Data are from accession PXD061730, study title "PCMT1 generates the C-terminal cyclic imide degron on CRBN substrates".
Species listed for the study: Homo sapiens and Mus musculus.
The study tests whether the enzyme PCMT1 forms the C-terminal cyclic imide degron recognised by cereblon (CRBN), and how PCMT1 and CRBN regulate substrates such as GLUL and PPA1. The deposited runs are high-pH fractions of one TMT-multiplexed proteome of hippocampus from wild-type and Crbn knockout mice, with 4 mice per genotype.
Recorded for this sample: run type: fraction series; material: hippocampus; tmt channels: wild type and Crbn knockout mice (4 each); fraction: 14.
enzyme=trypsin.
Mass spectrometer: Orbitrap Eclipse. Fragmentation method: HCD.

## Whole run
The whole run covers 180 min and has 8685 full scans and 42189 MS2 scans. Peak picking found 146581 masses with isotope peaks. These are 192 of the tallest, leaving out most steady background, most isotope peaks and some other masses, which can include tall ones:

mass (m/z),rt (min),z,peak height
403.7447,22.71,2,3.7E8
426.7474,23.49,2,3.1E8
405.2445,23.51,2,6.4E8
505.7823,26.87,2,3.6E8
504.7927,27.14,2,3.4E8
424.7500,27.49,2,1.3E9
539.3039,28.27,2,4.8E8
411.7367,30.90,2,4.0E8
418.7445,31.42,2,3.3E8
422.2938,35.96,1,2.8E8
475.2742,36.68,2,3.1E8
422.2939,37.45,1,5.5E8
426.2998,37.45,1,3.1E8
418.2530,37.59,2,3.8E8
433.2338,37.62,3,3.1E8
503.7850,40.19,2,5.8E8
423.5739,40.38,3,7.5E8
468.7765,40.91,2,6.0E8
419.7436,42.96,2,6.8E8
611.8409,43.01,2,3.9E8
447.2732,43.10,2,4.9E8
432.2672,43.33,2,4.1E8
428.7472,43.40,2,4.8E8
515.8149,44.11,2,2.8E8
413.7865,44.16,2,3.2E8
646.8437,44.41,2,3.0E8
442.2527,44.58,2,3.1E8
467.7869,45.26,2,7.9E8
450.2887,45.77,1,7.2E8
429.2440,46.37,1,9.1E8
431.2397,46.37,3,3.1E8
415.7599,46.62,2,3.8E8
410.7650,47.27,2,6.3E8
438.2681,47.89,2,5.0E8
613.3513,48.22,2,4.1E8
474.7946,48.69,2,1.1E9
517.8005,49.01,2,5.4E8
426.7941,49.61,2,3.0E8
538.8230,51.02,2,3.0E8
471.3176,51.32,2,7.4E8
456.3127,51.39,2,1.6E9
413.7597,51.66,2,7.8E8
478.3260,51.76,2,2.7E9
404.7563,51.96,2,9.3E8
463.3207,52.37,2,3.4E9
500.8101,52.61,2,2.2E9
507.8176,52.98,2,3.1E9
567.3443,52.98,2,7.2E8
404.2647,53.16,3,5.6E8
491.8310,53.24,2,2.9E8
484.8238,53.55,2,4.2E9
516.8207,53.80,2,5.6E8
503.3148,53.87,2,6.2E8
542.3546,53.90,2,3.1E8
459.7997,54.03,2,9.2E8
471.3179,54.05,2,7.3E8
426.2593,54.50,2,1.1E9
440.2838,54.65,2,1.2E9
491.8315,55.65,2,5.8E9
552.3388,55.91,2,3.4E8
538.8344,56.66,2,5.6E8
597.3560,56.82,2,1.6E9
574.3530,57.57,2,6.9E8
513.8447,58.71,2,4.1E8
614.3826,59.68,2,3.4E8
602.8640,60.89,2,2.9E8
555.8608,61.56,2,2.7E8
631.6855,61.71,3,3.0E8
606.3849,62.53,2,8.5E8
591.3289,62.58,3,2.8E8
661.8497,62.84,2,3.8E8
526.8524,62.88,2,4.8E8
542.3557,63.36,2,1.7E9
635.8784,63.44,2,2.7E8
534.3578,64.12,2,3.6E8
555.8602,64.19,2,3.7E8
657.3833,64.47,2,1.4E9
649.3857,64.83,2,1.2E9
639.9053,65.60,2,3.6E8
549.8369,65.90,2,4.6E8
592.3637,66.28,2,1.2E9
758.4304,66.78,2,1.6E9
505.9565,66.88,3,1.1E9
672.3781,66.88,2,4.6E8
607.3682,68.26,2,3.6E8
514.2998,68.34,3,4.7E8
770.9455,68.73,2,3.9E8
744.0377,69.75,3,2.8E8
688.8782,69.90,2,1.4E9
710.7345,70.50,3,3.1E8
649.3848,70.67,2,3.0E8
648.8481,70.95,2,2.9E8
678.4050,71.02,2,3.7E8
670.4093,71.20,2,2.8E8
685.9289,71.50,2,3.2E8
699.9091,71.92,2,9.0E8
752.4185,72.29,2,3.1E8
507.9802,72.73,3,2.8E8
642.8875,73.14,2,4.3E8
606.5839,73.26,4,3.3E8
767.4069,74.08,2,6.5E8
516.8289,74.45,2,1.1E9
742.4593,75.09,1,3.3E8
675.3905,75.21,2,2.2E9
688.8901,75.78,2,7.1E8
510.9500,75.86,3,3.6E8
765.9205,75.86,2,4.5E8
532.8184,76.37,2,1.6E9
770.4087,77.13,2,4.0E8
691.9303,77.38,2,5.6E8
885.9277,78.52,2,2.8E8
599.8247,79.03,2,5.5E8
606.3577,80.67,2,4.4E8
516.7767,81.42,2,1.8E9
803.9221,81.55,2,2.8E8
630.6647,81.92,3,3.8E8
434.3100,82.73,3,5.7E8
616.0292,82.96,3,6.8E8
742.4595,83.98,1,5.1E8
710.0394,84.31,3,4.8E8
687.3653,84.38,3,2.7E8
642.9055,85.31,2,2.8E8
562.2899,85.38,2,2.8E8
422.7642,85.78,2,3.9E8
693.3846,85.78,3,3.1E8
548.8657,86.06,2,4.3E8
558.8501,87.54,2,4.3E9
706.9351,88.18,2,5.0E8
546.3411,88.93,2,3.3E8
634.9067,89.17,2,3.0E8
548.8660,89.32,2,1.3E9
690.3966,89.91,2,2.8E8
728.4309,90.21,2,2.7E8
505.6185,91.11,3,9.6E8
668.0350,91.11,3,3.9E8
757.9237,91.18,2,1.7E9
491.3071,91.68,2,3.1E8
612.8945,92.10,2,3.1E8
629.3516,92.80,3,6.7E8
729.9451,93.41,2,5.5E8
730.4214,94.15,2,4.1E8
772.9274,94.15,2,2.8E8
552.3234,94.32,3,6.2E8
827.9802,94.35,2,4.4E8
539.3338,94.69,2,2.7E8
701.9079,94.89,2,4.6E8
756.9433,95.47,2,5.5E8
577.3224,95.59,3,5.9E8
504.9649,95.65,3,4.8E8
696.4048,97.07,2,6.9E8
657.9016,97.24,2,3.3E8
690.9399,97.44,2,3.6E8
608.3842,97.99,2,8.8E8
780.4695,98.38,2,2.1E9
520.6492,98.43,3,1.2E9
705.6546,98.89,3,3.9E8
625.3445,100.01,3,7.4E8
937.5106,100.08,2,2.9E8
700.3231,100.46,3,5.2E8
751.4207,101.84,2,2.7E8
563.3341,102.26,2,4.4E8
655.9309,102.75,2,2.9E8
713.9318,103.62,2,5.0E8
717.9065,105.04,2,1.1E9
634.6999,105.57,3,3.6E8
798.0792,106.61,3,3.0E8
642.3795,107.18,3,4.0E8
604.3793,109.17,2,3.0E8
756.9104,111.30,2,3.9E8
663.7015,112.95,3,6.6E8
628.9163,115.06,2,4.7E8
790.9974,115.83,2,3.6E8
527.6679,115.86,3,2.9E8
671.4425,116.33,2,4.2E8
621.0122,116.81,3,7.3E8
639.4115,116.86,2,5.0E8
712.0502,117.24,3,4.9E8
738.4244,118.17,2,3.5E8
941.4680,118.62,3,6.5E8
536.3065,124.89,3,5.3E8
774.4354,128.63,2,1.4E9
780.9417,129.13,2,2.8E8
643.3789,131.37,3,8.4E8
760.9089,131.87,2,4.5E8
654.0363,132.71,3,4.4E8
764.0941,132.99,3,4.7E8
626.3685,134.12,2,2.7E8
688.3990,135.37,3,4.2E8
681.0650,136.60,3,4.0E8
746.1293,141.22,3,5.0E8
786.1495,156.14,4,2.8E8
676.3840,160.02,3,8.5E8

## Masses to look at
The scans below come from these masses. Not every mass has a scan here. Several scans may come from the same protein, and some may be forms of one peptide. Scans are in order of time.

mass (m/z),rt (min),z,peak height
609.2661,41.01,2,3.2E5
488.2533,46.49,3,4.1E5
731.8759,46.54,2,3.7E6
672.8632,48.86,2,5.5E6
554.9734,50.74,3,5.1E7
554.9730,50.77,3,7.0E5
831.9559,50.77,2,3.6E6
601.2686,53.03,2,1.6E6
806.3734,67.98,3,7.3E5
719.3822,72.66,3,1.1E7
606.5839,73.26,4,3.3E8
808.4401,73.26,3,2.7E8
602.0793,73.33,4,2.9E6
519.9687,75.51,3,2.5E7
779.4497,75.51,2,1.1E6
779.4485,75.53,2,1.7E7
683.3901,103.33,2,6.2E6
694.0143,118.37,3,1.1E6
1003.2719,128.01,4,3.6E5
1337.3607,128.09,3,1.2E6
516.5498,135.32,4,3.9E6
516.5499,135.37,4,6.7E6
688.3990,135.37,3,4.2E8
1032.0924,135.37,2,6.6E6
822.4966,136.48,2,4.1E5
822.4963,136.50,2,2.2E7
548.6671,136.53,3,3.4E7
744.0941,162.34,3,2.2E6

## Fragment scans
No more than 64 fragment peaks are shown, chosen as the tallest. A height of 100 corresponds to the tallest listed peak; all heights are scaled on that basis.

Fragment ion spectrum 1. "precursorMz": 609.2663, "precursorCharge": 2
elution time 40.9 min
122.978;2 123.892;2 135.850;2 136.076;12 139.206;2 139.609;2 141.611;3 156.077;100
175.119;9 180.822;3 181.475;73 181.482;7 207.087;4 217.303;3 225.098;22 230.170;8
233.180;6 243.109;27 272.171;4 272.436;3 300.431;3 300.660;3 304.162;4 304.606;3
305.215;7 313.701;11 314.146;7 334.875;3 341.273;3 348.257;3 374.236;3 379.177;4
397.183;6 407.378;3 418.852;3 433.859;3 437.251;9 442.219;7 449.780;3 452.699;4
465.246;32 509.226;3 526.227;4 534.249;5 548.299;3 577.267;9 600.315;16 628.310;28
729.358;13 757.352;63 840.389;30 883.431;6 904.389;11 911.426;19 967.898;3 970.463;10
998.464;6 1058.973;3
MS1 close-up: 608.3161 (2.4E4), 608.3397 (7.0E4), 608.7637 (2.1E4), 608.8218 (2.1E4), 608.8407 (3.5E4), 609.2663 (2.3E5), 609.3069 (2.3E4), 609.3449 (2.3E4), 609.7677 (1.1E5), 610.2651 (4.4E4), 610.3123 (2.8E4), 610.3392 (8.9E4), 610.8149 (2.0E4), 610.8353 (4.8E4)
Peak annotations: 156.077 y1, 757.352 b3, 465.246 b1, 840.389 b4-CH4SO, 628.310 b2, 243.109 y2, 225.098 y2-H2O, 911.426 b5-CH4SO, 600.315 a2, 729.358 a3, 136.076 immonium Y, 904.389 b4, 437.251 a1, 577.267 precursor-CH4SO²⁺, 314.146 y3, 305.215 tag ion, 998.464 b6-CH4SO, 397.183 y4-CH4SO, 526.227 y5-CH4SO
Interpretation: [+304.2071]-C[+57.0215]YEM[+15.9949]ASH
Match confidence: firm
Source protein: Profilin-1 (Pfn1, P62962)

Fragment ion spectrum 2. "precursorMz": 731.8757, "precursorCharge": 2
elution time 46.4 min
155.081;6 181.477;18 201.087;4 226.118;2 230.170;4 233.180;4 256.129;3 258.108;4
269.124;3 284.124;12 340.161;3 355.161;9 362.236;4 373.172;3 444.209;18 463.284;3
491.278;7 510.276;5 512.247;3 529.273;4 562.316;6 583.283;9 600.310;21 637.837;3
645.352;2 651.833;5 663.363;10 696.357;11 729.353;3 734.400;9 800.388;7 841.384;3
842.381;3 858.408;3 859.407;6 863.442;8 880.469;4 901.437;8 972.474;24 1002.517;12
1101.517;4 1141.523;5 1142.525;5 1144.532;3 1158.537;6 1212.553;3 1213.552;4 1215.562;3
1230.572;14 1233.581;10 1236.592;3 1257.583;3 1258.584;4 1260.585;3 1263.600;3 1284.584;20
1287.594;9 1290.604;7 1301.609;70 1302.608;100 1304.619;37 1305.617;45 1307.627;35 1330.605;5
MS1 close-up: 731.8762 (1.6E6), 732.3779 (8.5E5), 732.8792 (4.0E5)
Peak annotations: 972.474 y10, 600.310 y6, 444.209 y5, 1002.517 b7-NH3, 284.124 int. PGE, 663.363 b4, 355.161 int. PGEA, 734.400 b5, 583.283 y6-NH3, 863.442 b6, 901.437 y9, 491.278 b2, 800.388 y8, 562.316 b3, 510.276 b7²⁺, 651.833 b10²⁺, 362.236 b1, 1101.517 y11, 258.108 int. GEA, 729.353 y7, 463.284 a2, 373.172 int. EATA, 645.352 b4-H2O
Interpretation: [+304.2071]-GEATAERPGEAA
Match confidence: firm
Source protein: Myristoylated alanine-rich C-kinase substrate (Marcks, P26645)

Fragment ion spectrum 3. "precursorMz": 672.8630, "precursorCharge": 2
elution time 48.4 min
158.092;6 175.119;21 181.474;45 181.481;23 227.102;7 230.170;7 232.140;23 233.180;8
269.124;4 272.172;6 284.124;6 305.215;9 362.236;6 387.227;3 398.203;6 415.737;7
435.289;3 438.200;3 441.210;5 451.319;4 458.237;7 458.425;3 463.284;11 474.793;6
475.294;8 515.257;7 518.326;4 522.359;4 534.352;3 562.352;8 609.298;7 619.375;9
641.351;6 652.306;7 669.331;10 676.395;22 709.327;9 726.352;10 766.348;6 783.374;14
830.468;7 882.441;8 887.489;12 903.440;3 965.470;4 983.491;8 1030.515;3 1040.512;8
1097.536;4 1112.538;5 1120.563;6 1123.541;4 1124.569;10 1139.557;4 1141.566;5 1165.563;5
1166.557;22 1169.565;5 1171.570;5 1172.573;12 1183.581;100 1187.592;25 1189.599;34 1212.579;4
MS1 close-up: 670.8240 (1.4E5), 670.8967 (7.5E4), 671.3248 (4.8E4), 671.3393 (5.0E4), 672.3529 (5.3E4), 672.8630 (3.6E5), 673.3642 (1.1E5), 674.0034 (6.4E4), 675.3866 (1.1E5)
Peak annotations: 232.140 y2, 676.395 b5, 175.119 y1, 783.374 y9, 887.489 b8, 463.284 b2, 669.331 y7, 726.352 y8, 709.327 y8-NH3, 305.215 tag ion, 619.375 b4, 562.352 b3, 882.441 y10, 983.491 y11, 652.306 y7-NH3, 458.237 y4, 830.468 b7, 515.257 y5, 158.092 y1-NH3, 284.124 int. GPE, 362.236 b1, 766.348 y9-NH3, 441.210 y4-NH3, 269.124 int. GGPG, 435.289 a2, 534.352 a3, 438.200 int. PGGPE
Interpretation: [+304.2071]-GTVGGPGGPEGR
Match confidence: firm
Source protein: Solute carrier family 12 member 9 (Slc12a9, Q99MR3)

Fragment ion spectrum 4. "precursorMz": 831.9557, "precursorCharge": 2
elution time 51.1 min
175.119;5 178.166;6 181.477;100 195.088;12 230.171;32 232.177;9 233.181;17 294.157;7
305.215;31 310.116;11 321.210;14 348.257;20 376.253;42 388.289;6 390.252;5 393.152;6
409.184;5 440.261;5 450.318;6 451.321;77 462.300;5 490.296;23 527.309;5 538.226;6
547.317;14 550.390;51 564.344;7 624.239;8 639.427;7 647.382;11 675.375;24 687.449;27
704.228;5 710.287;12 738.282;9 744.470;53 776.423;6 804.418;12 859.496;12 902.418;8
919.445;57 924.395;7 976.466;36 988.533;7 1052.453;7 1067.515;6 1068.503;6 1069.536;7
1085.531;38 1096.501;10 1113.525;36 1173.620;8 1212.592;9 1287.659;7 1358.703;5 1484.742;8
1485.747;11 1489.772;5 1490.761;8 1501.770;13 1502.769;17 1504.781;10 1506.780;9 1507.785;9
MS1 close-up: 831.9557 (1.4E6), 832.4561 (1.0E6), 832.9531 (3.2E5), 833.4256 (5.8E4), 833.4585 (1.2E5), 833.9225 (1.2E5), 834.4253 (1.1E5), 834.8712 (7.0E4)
Peak annotations: 451.321 y1, 919.445 b6, 744.470 y4, 550.390 y2, 376.253 b1, 1085.531 a8, 976.466 b7, 1113.525 b8, 305.215 tag ion, 687.449 y3, 675.375 b4, 490.296 b2, 348.257 a1, 547.317 b3, 859.496 y5, 804.418 b5, 195.088 int. GH, 310.116 int. N[+0.9840]GH, 647.382 a4, 1096.501 b8-NH3, 1212.592 b9, 1173.620 y8, 902.418 b6-NH3, 988.533 y6, 1287.659 y9, 294.157 int. GHV, 776.423 a5, 409.184 int. N[+0.9840]GHV, 462.300 a2
Interpretation: [+304.2071]-ANGQEN[+0.9840]GHVK[+304.2071]
Match confidence: firm
Source protein: Myristoylated alanine-rich C-kinase substrate (Marcks, P26645) (or a close relative)

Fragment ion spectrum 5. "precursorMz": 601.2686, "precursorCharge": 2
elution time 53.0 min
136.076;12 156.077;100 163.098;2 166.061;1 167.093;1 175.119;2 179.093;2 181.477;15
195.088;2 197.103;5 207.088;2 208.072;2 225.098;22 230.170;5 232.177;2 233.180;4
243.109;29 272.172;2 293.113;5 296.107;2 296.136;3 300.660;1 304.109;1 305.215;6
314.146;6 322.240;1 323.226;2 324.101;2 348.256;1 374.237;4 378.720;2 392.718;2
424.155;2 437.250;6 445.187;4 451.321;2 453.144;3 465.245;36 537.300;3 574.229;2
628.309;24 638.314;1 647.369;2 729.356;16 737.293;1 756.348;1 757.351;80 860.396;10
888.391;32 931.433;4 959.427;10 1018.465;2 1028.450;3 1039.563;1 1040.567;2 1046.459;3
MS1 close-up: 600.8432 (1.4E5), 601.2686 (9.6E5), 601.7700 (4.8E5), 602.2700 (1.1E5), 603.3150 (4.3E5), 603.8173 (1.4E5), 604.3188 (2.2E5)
Against scan 1, the neutral mass is about 16.00 Da lighter. The peaks in common include scan 1's b1, b2, b3, y1, y2 and y3. Moved by the same mass: scan 1's b4 to 888.391.
Peak annotations: 156.077 y1, 757.351 b3, 465.245 b1, 888.391 b4, 243.109 y2, 628.309 b2, 225.098 y2-H2O, 729.356 a3, 136.076 immonium Y, 959.427 b5, 860.396 a4, 314.146 y3, 305.215 tag ion, 437.250 a1, 293.113 int. YE, 931.433 a5, 445.187 y4, 296.136 y3-H2O, 1028.450 b6-H2O, 1046.459 b6, 1018.465 a6, 574.229 y5, 424.155 int. YEM, 737.293 y6
Interpretation: [+304.2071]-C[+57.0215]YEMASH
Match confidence: firm
Source protein: Profilin-1 (Pfn1, P62962)

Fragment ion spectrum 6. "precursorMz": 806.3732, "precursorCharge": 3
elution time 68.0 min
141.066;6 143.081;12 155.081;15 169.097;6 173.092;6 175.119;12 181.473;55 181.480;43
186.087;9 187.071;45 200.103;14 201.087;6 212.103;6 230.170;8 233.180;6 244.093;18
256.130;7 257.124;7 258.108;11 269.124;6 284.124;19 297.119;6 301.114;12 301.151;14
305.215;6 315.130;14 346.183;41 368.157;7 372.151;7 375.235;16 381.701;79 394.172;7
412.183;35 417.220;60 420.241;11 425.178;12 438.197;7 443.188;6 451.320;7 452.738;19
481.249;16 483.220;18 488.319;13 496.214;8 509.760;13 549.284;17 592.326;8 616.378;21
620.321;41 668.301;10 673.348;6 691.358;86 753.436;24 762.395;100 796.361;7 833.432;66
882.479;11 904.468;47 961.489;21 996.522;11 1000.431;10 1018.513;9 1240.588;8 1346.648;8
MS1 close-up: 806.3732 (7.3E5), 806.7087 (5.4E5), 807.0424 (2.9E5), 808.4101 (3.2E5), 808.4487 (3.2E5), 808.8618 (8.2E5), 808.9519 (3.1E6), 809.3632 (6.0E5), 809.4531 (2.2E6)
Peak annotations: 762.395 b5, 691.358 b4, 833.432 b6, 904.468 b7, 187.071 y2-H2O, 620.321 b3, 412.183 int. PGEQ, 961.489 b8, 284.124 int. PGE, 483.220 int. PGEQA, 244.093 int. GGE, 549.284 b2, 155.081 int. PG, 200.103 int. QA, 315.130 y4-H2O, 143.081 int. AA, 301.114 int. GGEG, 420.241 b1, 258.108 y3-H2O, 1000.431 y12, 186.087 int. AGG, 1018.513 b9, 592.326 a3, 1346.648 b13, 257.124 int. QAG, 201.087 int. EA, 173.092 int. EA-CO, 169.097 int. AP, 673.348 b4-H2O, 443.188 y6-H2O, 305.215 tag ion
Interpretation: [+304.2071]-DEAAAAAGGEGAAAPGEQAGGAGAEG
Match confidence: good
Source protein: Myristoylated alanine-rich C-kinase substrate (Marcks, P26645)

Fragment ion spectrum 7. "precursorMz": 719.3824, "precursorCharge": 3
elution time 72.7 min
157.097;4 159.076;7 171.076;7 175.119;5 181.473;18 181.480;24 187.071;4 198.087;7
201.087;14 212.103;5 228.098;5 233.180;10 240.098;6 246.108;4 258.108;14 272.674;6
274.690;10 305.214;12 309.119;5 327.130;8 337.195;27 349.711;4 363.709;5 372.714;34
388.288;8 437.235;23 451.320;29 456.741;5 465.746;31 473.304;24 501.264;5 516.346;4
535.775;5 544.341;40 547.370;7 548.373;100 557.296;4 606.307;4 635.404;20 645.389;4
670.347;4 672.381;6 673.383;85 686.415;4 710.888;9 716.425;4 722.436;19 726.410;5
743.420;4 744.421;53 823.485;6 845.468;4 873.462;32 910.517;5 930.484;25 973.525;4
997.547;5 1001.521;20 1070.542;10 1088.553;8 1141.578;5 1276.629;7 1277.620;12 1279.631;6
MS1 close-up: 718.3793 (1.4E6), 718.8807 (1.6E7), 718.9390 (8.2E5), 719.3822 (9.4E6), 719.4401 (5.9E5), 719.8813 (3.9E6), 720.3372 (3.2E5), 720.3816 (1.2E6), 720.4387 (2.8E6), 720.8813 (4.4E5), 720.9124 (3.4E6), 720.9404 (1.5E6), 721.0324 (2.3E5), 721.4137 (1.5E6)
Peak annotations: 548.373 y2, 673.383 b4, 744.421 b5, 544.341 b3, 873.462 b6, 451.320 y1, 930.484 b7, 473.304 b2, 635.404 y3, 1001.521 b8, 722.436 y4, 201.087 int. AE, 258.108 int. AEG, 305.214 tag ion, 1070.542 b9-H2O, 274.690 y2²⁺, 1088.553 b9, 159.076 int. AS, 823.485 y5, 240.098 int. AEG-H2O, 726.410 b5-H2O, 910.517 y6, 228.098 int. SAS-H2O, 1141.578 b10-H2O, 997.547 y7, 973.525 a8, 187.071 int. EG, 516.346 a3, 716.425 a5, 246.108 int. SAS, 845.468 a6, 645.389 a4
Interpretation: [+304.2071]-PAAEAEGASASSTSSPK[+304.2071]
Match confidence: firm
Source protein: Myristoylated alanine-rich C-kinase substrate (Marcks, P26645)

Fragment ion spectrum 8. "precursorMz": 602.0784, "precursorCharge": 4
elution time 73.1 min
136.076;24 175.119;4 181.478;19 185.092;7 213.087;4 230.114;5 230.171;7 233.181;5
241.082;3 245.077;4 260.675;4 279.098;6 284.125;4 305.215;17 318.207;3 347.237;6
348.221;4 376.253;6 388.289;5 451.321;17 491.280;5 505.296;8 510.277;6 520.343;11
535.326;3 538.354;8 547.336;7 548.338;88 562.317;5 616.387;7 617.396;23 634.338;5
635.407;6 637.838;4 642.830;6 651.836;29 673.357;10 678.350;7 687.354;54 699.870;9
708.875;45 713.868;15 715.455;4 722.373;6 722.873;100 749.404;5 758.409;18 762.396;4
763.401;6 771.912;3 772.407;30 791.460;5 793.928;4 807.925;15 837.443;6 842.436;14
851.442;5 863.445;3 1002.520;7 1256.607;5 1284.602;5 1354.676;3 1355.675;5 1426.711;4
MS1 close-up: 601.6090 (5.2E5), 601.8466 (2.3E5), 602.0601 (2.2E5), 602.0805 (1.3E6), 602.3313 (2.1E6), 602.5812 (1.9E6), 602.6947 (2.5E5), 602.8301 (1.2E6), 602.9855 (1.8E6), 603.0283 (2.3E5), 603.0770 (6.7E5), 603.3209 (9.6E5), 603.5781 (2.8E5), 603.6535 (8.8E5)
Relative to scan 2, the neutral mass is about 942.55 Da heavier. The peaks in common include scan 2's b2, b3, b6, b7²⁺ and b10²⁺.
Peak annotations: 722.873 b12²⁺, 687.354 b11²⁺, 772.407 b13²⁺, 651.836 b10²⁺, 617.396 y3-H2O, 305.215 tag ion, 451.321 y1, 807.925 b14²⁺, 713.868 b12-H2O²⁺, 842.436 b15²⁺, 520.343 y2-H2O, 538.354 y2, 678.350 b11-H2O²⁺, 185.092 int. SP, 1002.520 b7-NH3, 510.277 b7²⁺, 763.401 b13-H2O²⁺, 635.407 y3, 642.830 b10-H2O²⁺, 562.317 b3, 491.280 b2, 791.460 y5, 284.125 int. PGE, 260.675 y2-H2O²⁺, 863.445 b6, 318.207 y3²⁺
Interpretation: [+304.2071]-GEATAERPGEAAVAS[-18.0106]SPSK[+304.2071]
Match confidence: tentative
Also possible: [+304.2071]-GEATAERPGEAAVASS[-18.0106]PSK[+304.2071], speculative
Localization is not certain.
Source protein: Myristoylated alanine-rich C-kinase substrate (Marcks, P26645)

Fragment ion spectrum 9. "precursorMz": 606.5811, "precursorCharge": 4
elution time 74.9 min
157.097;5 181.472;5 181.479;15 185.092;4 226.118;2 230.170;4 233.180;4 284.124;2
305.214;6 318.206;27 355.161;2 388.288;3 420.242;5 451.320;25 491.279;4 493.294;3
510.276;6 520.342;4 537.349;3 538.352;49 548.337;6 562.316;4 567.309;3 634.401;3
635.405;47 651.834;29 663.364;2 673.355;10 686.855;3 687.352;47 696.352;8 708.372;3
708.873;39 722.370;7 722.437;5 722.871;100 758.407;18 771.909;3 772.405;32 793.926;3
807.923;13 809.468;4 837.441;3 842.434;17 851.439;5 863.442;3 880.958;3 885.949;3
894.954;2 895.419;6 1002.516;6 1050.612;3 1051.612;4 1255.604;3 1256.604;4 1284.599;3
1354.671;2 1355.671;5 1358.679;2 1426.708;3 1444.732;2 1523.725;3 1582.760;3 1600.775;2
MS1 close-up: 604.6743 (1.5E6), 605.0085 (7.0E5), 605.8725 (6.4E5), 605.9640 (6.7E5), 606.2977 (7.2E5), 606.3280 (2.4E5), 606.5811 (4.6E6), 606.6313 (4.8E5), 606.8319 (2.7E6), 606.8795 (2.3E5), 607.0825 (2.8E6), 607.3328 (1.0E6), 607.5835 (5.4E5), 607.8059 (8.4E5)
Relative to scan 2, this peptide measures about 960.56 Da heavier. Shared peaks include scan 2's b2, b3, b4, b6, b7²⁺ and b10²⁺.
Peak annotations: 722.871 b12²⁺, 538.352 y2, 635.405 y3, 687.352 b11²⁺, 772.405 b13²⁺, 651.834 b10²⁺, 318.206 y3²⁺, 451.320 y1, 842.434 b15-H2O²⁺, 807.923 b14²⁺, 510.276 b7²⁺, 305.214 tag ion, 1002.516 b7-NH3, 722.437 y4, 157.097 int. SP-CO, 851.439 b15²⁺, 562.316 b3, 185.092 int. SP, 809.468 y5, 491.279 b2, 520.342 y2-H2O, 863.442 b6, 885.949 b16-H2O²⁺, 1050.612 y8, 894.954 b16²⁺, 663.364 b4, 355.161 int. PGEA, 284.124 int. PGE, 1444.732 b12
Interpretation: [+304.2071]-GEATAERPGEAAVASSPSK[+304.2071]
Match confidence: firm
Source protein: Myristoylated alanine-rich C-kinase substrate (Marcks, P26645)

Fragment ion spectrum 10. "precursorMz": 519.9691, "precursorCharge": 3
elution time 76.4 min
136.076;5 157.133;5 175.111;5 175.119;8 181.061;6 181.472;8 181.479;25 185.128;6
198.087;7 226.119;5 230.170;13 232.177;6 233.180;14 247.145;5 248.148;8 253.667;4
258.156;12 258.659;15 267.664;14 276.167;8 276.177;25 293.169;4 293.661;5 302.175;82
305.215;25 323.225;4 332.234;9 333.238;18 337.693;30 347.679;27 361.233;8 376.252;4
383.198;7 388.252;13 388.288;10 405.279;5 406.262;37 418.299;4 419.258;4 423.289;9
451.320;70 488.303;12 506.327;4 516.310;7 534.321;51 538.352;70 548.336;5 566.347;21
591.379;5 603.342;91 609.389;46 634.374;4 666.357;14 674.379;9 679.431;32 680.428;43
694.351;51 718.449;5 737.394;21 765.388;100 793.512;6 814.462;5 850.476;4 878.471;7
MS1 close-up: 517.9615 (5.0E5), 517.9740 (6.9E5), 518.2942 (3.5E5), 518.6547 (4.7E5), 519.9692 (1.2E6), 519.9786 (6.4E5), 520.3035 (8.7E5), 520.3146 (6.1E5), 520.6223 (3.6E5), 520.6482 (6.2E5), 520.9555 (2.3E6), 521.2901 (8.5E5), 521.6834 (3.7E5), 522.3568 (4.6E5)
Peak annotations: 765.388 b4, 451.320 y1, 538.352 y2, 694.351 b3, 534.321 b2, 609.389 y3, 680.428 y4, 406.262 b1, 305.215 tag ion, 737.394 a4, 666.357 a3, 388.252 y5-H2O²⁺, 878.471 b5, 516.310 b2-H2O, 185.128 int. AL, 793.512 y5, 157.133 int. AL-CO, 591.379 y3-H2O, 850.476 a5, 506.327 a2
Interpretation: [+304.2071]-TQC[+57.0215]ALAASK[+304.2071]
Match confidence: firm
Source protein: Vacuolar protein sorting-associated protein 35 (Vps35, Q9EQH3)

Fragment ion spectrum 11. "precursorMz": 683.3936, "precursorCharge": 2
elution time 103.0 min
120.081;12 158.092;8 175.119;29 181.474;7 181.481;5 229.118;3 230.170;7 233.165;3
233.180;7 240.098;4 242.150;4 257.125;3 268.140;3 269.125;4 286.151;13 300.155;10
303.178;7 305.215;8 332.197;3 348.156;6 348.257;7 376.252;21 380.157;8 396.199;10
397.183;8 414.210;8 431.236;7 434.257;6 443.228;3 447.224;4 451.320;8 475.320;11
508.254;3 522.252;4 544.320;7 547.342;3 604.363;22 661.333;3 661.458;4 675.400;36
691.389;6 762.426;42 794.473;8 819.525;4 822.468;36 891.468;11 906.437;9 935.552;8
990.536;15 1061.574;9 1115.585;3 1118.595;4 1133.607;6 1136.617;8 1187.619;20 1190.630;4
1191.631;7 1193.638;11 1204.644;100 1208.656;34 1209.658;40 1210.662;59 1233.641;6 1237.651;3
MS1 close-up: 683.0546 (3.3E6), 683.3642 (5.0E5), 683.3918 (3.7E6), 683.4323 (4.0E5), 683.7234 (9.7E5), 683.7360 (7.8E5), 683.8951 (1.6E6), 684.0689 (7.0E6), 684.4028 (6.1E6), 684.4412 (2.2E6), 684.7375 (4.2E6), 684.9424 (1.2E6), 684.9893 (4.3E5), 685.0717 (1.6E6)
Peak annotations: 762.426 y6, 675.400 b4, 822.468 b5, 175.119 y1, 604.363 b3, 376.252 b1, 990.536 y8, 286.151 y2-NH3, 120.081 immonium F, 891.468 y7, 475.320 b2, 300.155 int. VEA, 794.473 a5, 305.215 tag ion, 158.092 y1-NH3, 935.552 b6, 414.210 y3-NH3, 348.257 a1, 544.320 y4, 431.236 y3, 303.178 y2, 348.156 int. EAF, 691.389 y5, 447.224 int. VEAF, 332.197 int. AFI
Interpretation: [+304.2071]-AVEAFIQQR
Match confidence: firm
Source protein: Protein zyg-11 homolog B (Zyg11b, Q3UFS0)

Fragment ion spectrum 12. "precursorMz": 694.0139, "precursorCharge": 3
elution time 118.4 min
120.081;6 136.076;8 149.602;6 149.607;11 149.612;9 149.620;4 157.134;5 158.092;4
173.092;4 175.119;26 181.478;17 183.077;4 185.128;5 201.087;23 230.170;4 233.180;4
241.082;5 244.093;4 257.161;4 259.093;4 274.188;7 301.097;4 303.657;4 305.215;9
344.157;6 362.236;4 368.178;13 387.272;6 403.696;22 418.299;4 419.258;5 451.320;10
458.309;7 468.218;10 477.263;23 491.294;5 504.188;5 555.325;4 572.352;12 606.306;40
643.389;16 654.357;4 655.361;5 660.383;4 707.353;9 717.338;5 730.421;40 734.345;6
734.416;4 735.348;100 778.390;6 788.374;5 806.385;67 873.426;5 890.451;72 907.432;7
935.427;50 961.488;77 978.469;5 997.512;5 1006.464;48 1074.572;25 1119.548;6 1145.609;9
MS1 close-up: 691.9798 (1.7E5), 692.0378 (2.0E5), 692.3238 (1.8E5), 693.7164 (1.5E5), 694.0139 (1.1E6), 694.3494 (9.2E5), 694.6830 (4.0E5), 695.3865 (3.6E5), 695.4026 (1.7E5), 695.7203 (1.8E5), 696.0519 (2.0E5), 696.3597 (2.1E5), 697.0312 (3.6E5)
Peak annotations: 735.348 b4, 961.488 y9, 890.451 y8, 806.385 b5, 935.427 b6, 1006.464 b7, 730.421 y7, 606.306 b3, 175.119 y1, 1074.572 y10, 477.263 b2, 201.087 int. EA, 643.389 y6, 572.352 y5, 305.215 tag ion, 1145.609 y11, 707.353 a4, 274.188 y2, 907.432 a6, 458.309 y4, 1119.548 b8, 778.390 a5, 387.272 y3, 344.157 int. SANA, 788.374 b5-H2O, 717.338 b4-H2O, 873.426 y8-NH3, 241.082 int. EE-H2O, 978.469 a7, 157.134 int. AL-CO, 185.128 int. AL, 257.161 y2-NH3, 158.092 y1-NH3, 183.077 int. EA-H2O, 259.093 int. EE, 362.236 b1, 555.325 y5-NH3, 173.092 int. EA-CO
Interpretation: [+304.2071]-GDEEAEALAC[+57.0215]SANALVR
Match confidence: firm
Source protein: Solute carrier family 12 member 9 (Slc12a9, Q99MR3)

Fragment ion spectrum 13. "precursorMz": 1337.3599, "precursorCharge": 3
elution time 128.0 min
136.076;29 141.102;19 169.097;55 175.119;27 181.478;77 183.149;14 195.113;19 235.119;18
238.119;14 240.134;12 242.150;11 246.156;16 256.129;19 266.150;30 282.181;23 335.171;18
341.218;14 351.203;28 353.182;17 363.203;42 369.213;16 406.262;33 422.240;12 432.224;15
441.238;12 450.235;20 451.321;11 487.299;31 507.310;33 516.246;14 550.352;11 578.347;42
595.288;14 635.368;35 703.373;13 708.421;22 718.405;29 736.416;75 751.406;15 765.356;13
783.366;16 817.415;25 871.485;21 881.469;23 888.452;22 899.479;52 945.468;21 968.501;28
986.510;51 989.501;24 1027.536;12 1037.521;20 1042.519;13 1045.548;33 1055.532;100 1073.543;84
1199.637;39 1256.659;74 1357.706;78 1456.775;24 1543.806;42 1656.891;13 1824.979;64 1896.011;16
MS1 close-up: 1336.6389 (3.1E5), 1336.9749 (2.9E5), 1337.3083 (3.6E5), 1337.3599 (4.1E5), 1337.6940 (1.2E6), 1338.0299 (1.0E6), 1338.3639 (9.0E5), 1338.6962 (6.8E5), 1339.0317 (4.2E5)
Peak annotations: 1055.532 b8-H2O, 1073.543 b8, 1357.706 y13, 736.416 b5, 1256.659 y12, 1824.979 y18, 169.097 int. PA, 899.479 b6, 986.510 b7, 363.203 int. PPPA, 1543.806 y15, 578.347 b3, 1199.637 y11, 635.368 b4, 507.310 b2, 406.262 b1, 1045.548 a8, 487.299 y4, 266.150 int. PPA, 136.076 immonium Y, 718.405 b5-H2O, 968.501 b7-H2O, 175.119 y1, 817.415 y7, 1456.775 y14, 989.501 y9, 282.181 int. PAL, 881.469 b6-H2O, 888.452 y8, 708.421 a5, 871.485 a6, 450.235 int. PPPAS, 141.102 int. PA-CO, 195.113 int. PP, 256.129 int. PAS, 353.182 int. PPAS, 369.213 int. PALS, 246.156 y2, 1896.011 y19, 238.119 int. PAS-H2O, 516.246 int. PPASY, 703.373 y6, 1656.891 y16, 240.134 int. APA, 242.150 int. LQ, 550.352 a3
Interpretation: [+304.2071]-TTAGTYSSPPPASYSTLQAPALSVTGPITANSEQIAR
Match confidence: firm
Source protein: TOM1-like protein 2 (Tom1l2, Q5SRX1)

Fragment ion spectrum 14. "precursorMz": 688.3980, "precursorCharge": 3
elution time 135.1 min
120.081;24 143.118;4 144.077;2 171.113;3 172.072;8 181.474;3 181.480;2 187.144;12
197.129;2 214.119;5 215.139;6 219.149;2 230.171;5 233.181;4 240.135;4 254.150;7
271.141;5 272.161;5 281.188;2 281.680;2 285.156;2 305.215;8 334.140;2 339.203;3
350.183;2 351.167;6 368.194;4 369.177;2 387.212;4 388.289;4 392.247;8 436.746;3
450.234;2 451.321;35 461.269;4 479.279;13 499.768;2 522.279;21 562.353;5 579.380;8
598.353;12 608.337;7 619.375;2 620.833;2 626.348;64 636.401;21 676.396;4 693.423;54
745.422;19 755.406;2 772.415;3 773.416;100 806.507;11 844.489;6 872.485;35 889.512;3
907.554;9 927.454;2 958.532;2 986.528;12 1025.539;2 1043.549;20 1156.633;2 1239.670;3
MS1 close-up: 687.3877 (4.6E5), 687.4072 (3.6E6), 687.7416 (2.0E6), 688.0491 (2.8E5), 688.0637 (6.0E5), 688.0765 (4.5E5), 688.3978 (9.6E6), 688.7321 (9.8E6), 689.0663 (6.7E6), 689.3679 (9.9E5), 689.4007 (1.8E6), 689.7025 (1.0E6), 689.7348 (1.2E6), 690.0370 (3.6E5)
Peak annotations: 773.416 b4, 626.348 b3, 693.423 y4, 872.485 b5, 451.321 y1, 120.081 immonium F, 636.401 y3, 1043.549 b7, 745.422 a4, 479.279 b2, 598.353 a3, 986.528 b6, 187.144 int. LT-CO, 806.507 y5, 907.554 y6, 305.215 tag ion, 172.072 int. NG, 579.380 y2, 392.247 b1, 254.150 int. GLT-H2O, 608.337 b3-H2O, 844.489 a5, 215.139 int. LT, 214.119 int. VN, 562.353 y2-NH3, 272.161 int. GLT, 271.141 int. VNG, 143.118 int. GL-CO, 676.396 y4-NH3, 461.269 b2-H2O, 1239.670 b9-H2O, 171.113 int. GL, 281.680 y2-NH3²⁺, 1025.539 b7-H2O, 285.156 int. NGL, 144.077 int. NG-CO, 1156.633 b8, 197.129 int. LT-H2O, 619.375 y3-NH3, 755.406 b4-H2O, 958.532 a6
Interpretation: [+304.2071]-SSFFVNGLTLGGQK[+304.2071]
Match confidence: firm
Source protein: Profilin-1 (Pfn1, P62962)

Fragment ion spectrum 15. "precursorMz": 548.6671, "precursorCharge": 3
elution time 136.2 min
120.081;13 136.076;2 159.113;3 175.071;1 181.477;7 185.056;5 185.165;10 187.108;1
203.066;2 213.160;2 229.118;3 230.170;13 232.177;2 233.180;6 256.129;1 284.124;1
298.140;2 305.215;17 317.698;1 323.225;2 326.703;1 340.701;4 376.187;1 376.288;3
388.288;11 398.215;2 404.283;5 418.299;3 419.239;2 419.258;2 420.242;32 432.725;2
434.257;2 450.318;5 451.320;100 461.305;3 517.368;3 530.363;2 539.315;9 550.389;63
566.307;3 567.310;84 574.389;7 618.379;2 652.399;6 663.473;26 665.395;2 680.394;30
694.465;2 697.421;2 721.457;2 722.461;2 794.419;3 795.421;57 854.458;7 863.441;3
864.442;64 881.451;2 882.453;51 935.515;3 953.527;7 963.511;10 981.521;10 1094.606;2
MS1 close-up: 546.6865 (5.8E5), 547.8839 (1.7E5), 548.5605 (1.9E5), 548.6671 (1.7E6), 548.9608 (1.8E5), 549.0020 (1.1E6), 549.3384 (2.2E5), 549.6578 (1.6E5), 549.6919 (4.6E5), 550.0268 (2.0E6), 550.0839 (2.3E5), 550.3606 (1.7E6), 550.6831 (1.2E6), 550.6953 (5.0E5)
Peak annotations: 451.320 y1, 567.310 b2, 864.442 b5-H2O, 550.389 y2, 795.421 b4, 882.453 b5, 420.242 b1, 680.394 b3, 663.473 y3, 305.215 tag ion, 120.081 immonium F, 963.511 b6-H2O, 981.521 b6, 185.165 int. VL-CO, 539.315 a2, 953.527 a6, 854.458 a5, 652.399 a3, 185.056 int. DS-H2O, 159.113 int. SV-CO, 229.118 int. ID, 213.160 int. VL, 203.066 int. DS, 1094.606 b7, 175.071 int. DS-CO, 187.108 int. SV, 376.187 int. FID
Interpretation: [+304.2071]-DFIDSVLVK[+304.2071]
Match confidence: firm
Source protein: TOM1-like protein 2 (Tom1l2, Q5SRX1)

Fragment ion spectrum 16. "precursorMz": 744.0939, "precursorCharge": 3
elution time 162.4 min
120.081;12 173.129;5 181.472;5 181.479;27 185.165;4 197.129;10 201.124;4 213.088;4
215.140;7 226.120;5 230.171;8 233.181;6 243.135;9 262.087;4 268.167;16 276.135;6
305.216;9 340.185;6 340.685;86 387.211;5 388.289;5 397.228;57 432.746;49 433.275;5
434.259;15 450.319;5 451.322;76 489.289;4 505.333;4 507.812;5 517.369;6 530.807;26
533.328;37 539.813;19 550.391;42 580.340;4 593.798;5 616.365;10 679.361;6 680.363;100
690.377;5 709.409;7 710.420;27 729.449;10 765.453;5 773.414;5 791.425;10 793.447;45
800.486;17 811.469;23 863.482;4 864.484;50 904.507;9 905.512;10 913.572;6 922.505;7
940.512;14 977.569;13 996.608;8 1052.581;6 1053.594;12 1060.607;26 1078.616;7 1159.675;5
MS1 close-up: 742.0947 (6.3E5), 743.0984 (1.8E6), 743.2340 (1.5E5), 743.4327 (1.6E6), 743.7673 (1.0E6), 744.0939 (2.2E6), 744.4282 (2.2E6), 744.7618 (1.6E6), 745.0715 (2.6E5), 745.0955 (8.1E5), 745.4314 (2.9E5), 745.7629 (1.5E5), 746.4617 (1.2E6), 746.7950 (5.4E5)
Peak annotations: 680.363 b3, 451.322 y1, 864.484 b5, 793.447 b4, 550.391 y2, 533.328 b2, 710.420 y3, 1060.607 b7-H2O, 811.469 y4, 800.486 b5-CH4SO, 434.259 b1, 940.512 y5, 977.569 b6, 1053.594 y6, 197.129 int. LT-H2O, 729.449 b4-CH4SO, 616.365 b3-CH4SO, 305.216 tag ion, 243.135 int. LE, 1078.616 b7, 215.140 int. LT, 922.505 y5-H2O, 913.572 b6-CH4SO, 765.453 a4, 173.129 int. TV-CO, 1159.675 b8-H2O, 262.087 int. TC[+57.0215], 201.124 int. TV, 505.333 a2
Interpretation: [+304.2071]-EVM[+15.9949]LALTVLETC[+57.0215]VK[+304.2071]
Match confidence: firm
Source protein: TOM1-like protein 2 (Tom1l2, Q5SRX1) (or a close relative)
Probable second peptide in the scan: [+304.2071]-QQETLFQLLIEEK[+304.2071], 3+, precursor 743.10. Ions: 690.377 b3, 709.409 y3, 791.425 b4, 904.507 b5

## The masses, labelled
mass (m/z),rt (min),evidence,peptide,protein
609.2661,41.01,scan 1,[+304.2071]-C[+57.0215]YEM[+15.9949]ASH,Pfn1
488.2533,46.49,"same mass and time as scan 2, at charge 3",[+304.2071]-GEATAERPGEAA,Marcks
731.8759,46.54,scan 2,[+304.2071]-GEATAERPGEAA,Marcks
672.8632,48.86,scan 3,[+304.2071]-GTVGGPGGPEGR,Slc12a9
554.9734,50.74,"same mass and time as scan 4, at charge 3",[+304.2071]-ANGQEN[+0.9840]GHVK[+304.2071],Marcks (or a close relative)
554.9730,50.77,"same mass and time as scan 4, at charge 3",[+304.2071]-ANGQEN[+0.9840]GHVK[+304.2071],Marcks (or a close relative)
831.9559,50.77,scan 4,[+304.2071]-ANGQEN[+0.9840]GHVK[+304.2071],Marcks (or a close relative)
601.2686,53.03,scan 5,[+304.2071]-C[+57.0215]YEMASH,Pfn1
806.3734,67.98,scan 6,[+304.2071]-DEAAAAAGGEGAAAPGEQAGGAGAEG,Marcks
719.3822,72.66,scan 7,[+304.2071]-PAAEAEGASASSTSSPK[+304.2071],Marcks
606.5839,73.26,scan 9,[+304.2071]-GEATAERPGEAAVASSPSK[+304.2071],Marcks
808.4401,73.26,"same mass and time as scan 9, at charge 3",[+304.2071]-GEATAERPGEAAVASSPSK[+304.2071],Marcks
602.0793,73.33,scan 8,[+304.2071]-GEATAERPGEAAVAS[-18.0106]SPSK[+304.2071] (site uncertain),Marcks
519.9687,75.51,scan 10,[+304.2071]-TQC[+57.0215]ALAASK[+304.2071],Vps35
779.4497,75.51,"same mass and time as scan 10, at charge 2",[+304.2071]-TQC[+57.0215]ALAASK[+304.2071],Vps35
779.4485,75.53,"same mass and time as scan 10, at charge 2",[+304.2071]-TQC[+57.0215]ALAASK[+304.2071],Vps35
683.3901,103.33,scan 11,[+304.2071]-AVEAFIQQR,Zyg11b
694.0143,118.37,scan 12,[+304.2071]-GDEEAEALAC[+57.0215]SANALVR,Slc12a9
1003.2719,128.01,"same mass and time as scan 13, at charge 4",[+304.2071]-TTAGTYSSPPPASYSTLQAPALSVTGPITANSEQIAR,Tom1l2
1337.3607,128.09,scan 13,[+304.2071]-TTAGTYSSPPPASYSTLQAPALSVTGPITANSEQIAR,Tom1l2
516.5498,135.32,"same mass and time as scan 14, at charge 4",[+304.2071]-SSFFVNGLTLGGQK[+304.2071],Pfn1
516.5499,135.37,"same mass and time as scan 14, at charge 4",[+304.2071]-SSFFVNGLTLGGQK[+304.2071],Pfn1
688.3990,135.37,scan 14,[+304.2071]-SSFFVNGLTLGGQK[+304.2071],Pfn1
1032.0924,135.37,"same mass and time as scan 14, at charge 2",[+304.2071]-SSFFVNGLTLGGQK[+304.2071],Pfn1
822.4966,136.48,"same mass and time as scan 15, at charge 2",[+304.2071]-DFIDSVLVK[+304.2071],Tom1l2
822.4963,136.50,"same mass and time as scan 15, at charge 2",[+304.2071]-DFIDSVLVK[+304.2071],Tom1l2
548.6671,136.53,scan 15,[+304.2071]-DFIDSVLVK[+304.2071],Tom1l2
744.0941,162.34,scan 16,[+304.2071]-EVM[+15.9949]LALTVLETC[+57.0215]VK[+304.2071],Tom1l2 (or a close relative)

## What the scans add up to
- Scans 1, 5 and 14: 2 peptides of Profilin-1 (Pfn1, P62962). These scans cover residues 57-70 and 128-134 of its 140 residues.
- Scans 2, 4, 6, 7, 8 and 9: 5 peptides of Myristoylated alanine-rich C-kinase substrate (Marcks, P26645). These scans cover residues 12-40, 114-130 and 187-212 of its 309 residues. 1 of the peptides could also come from a close relative.
- Scans 3 and 12: 2 peptides of Solute carrier family 12 member 9 (Slc12a9, Q99MR3). These scans cover residues 825-841 and 847-858 of its 914 residues.
- Scans 13, 15 and 16: 3 peptides of TOM1-like protein 2 (Tom1l2, Q5SRX1). These scans cover residues 66-79, 93-101 and 187-223 of its 507 residues. 1 of the peptides could also come from a close relative.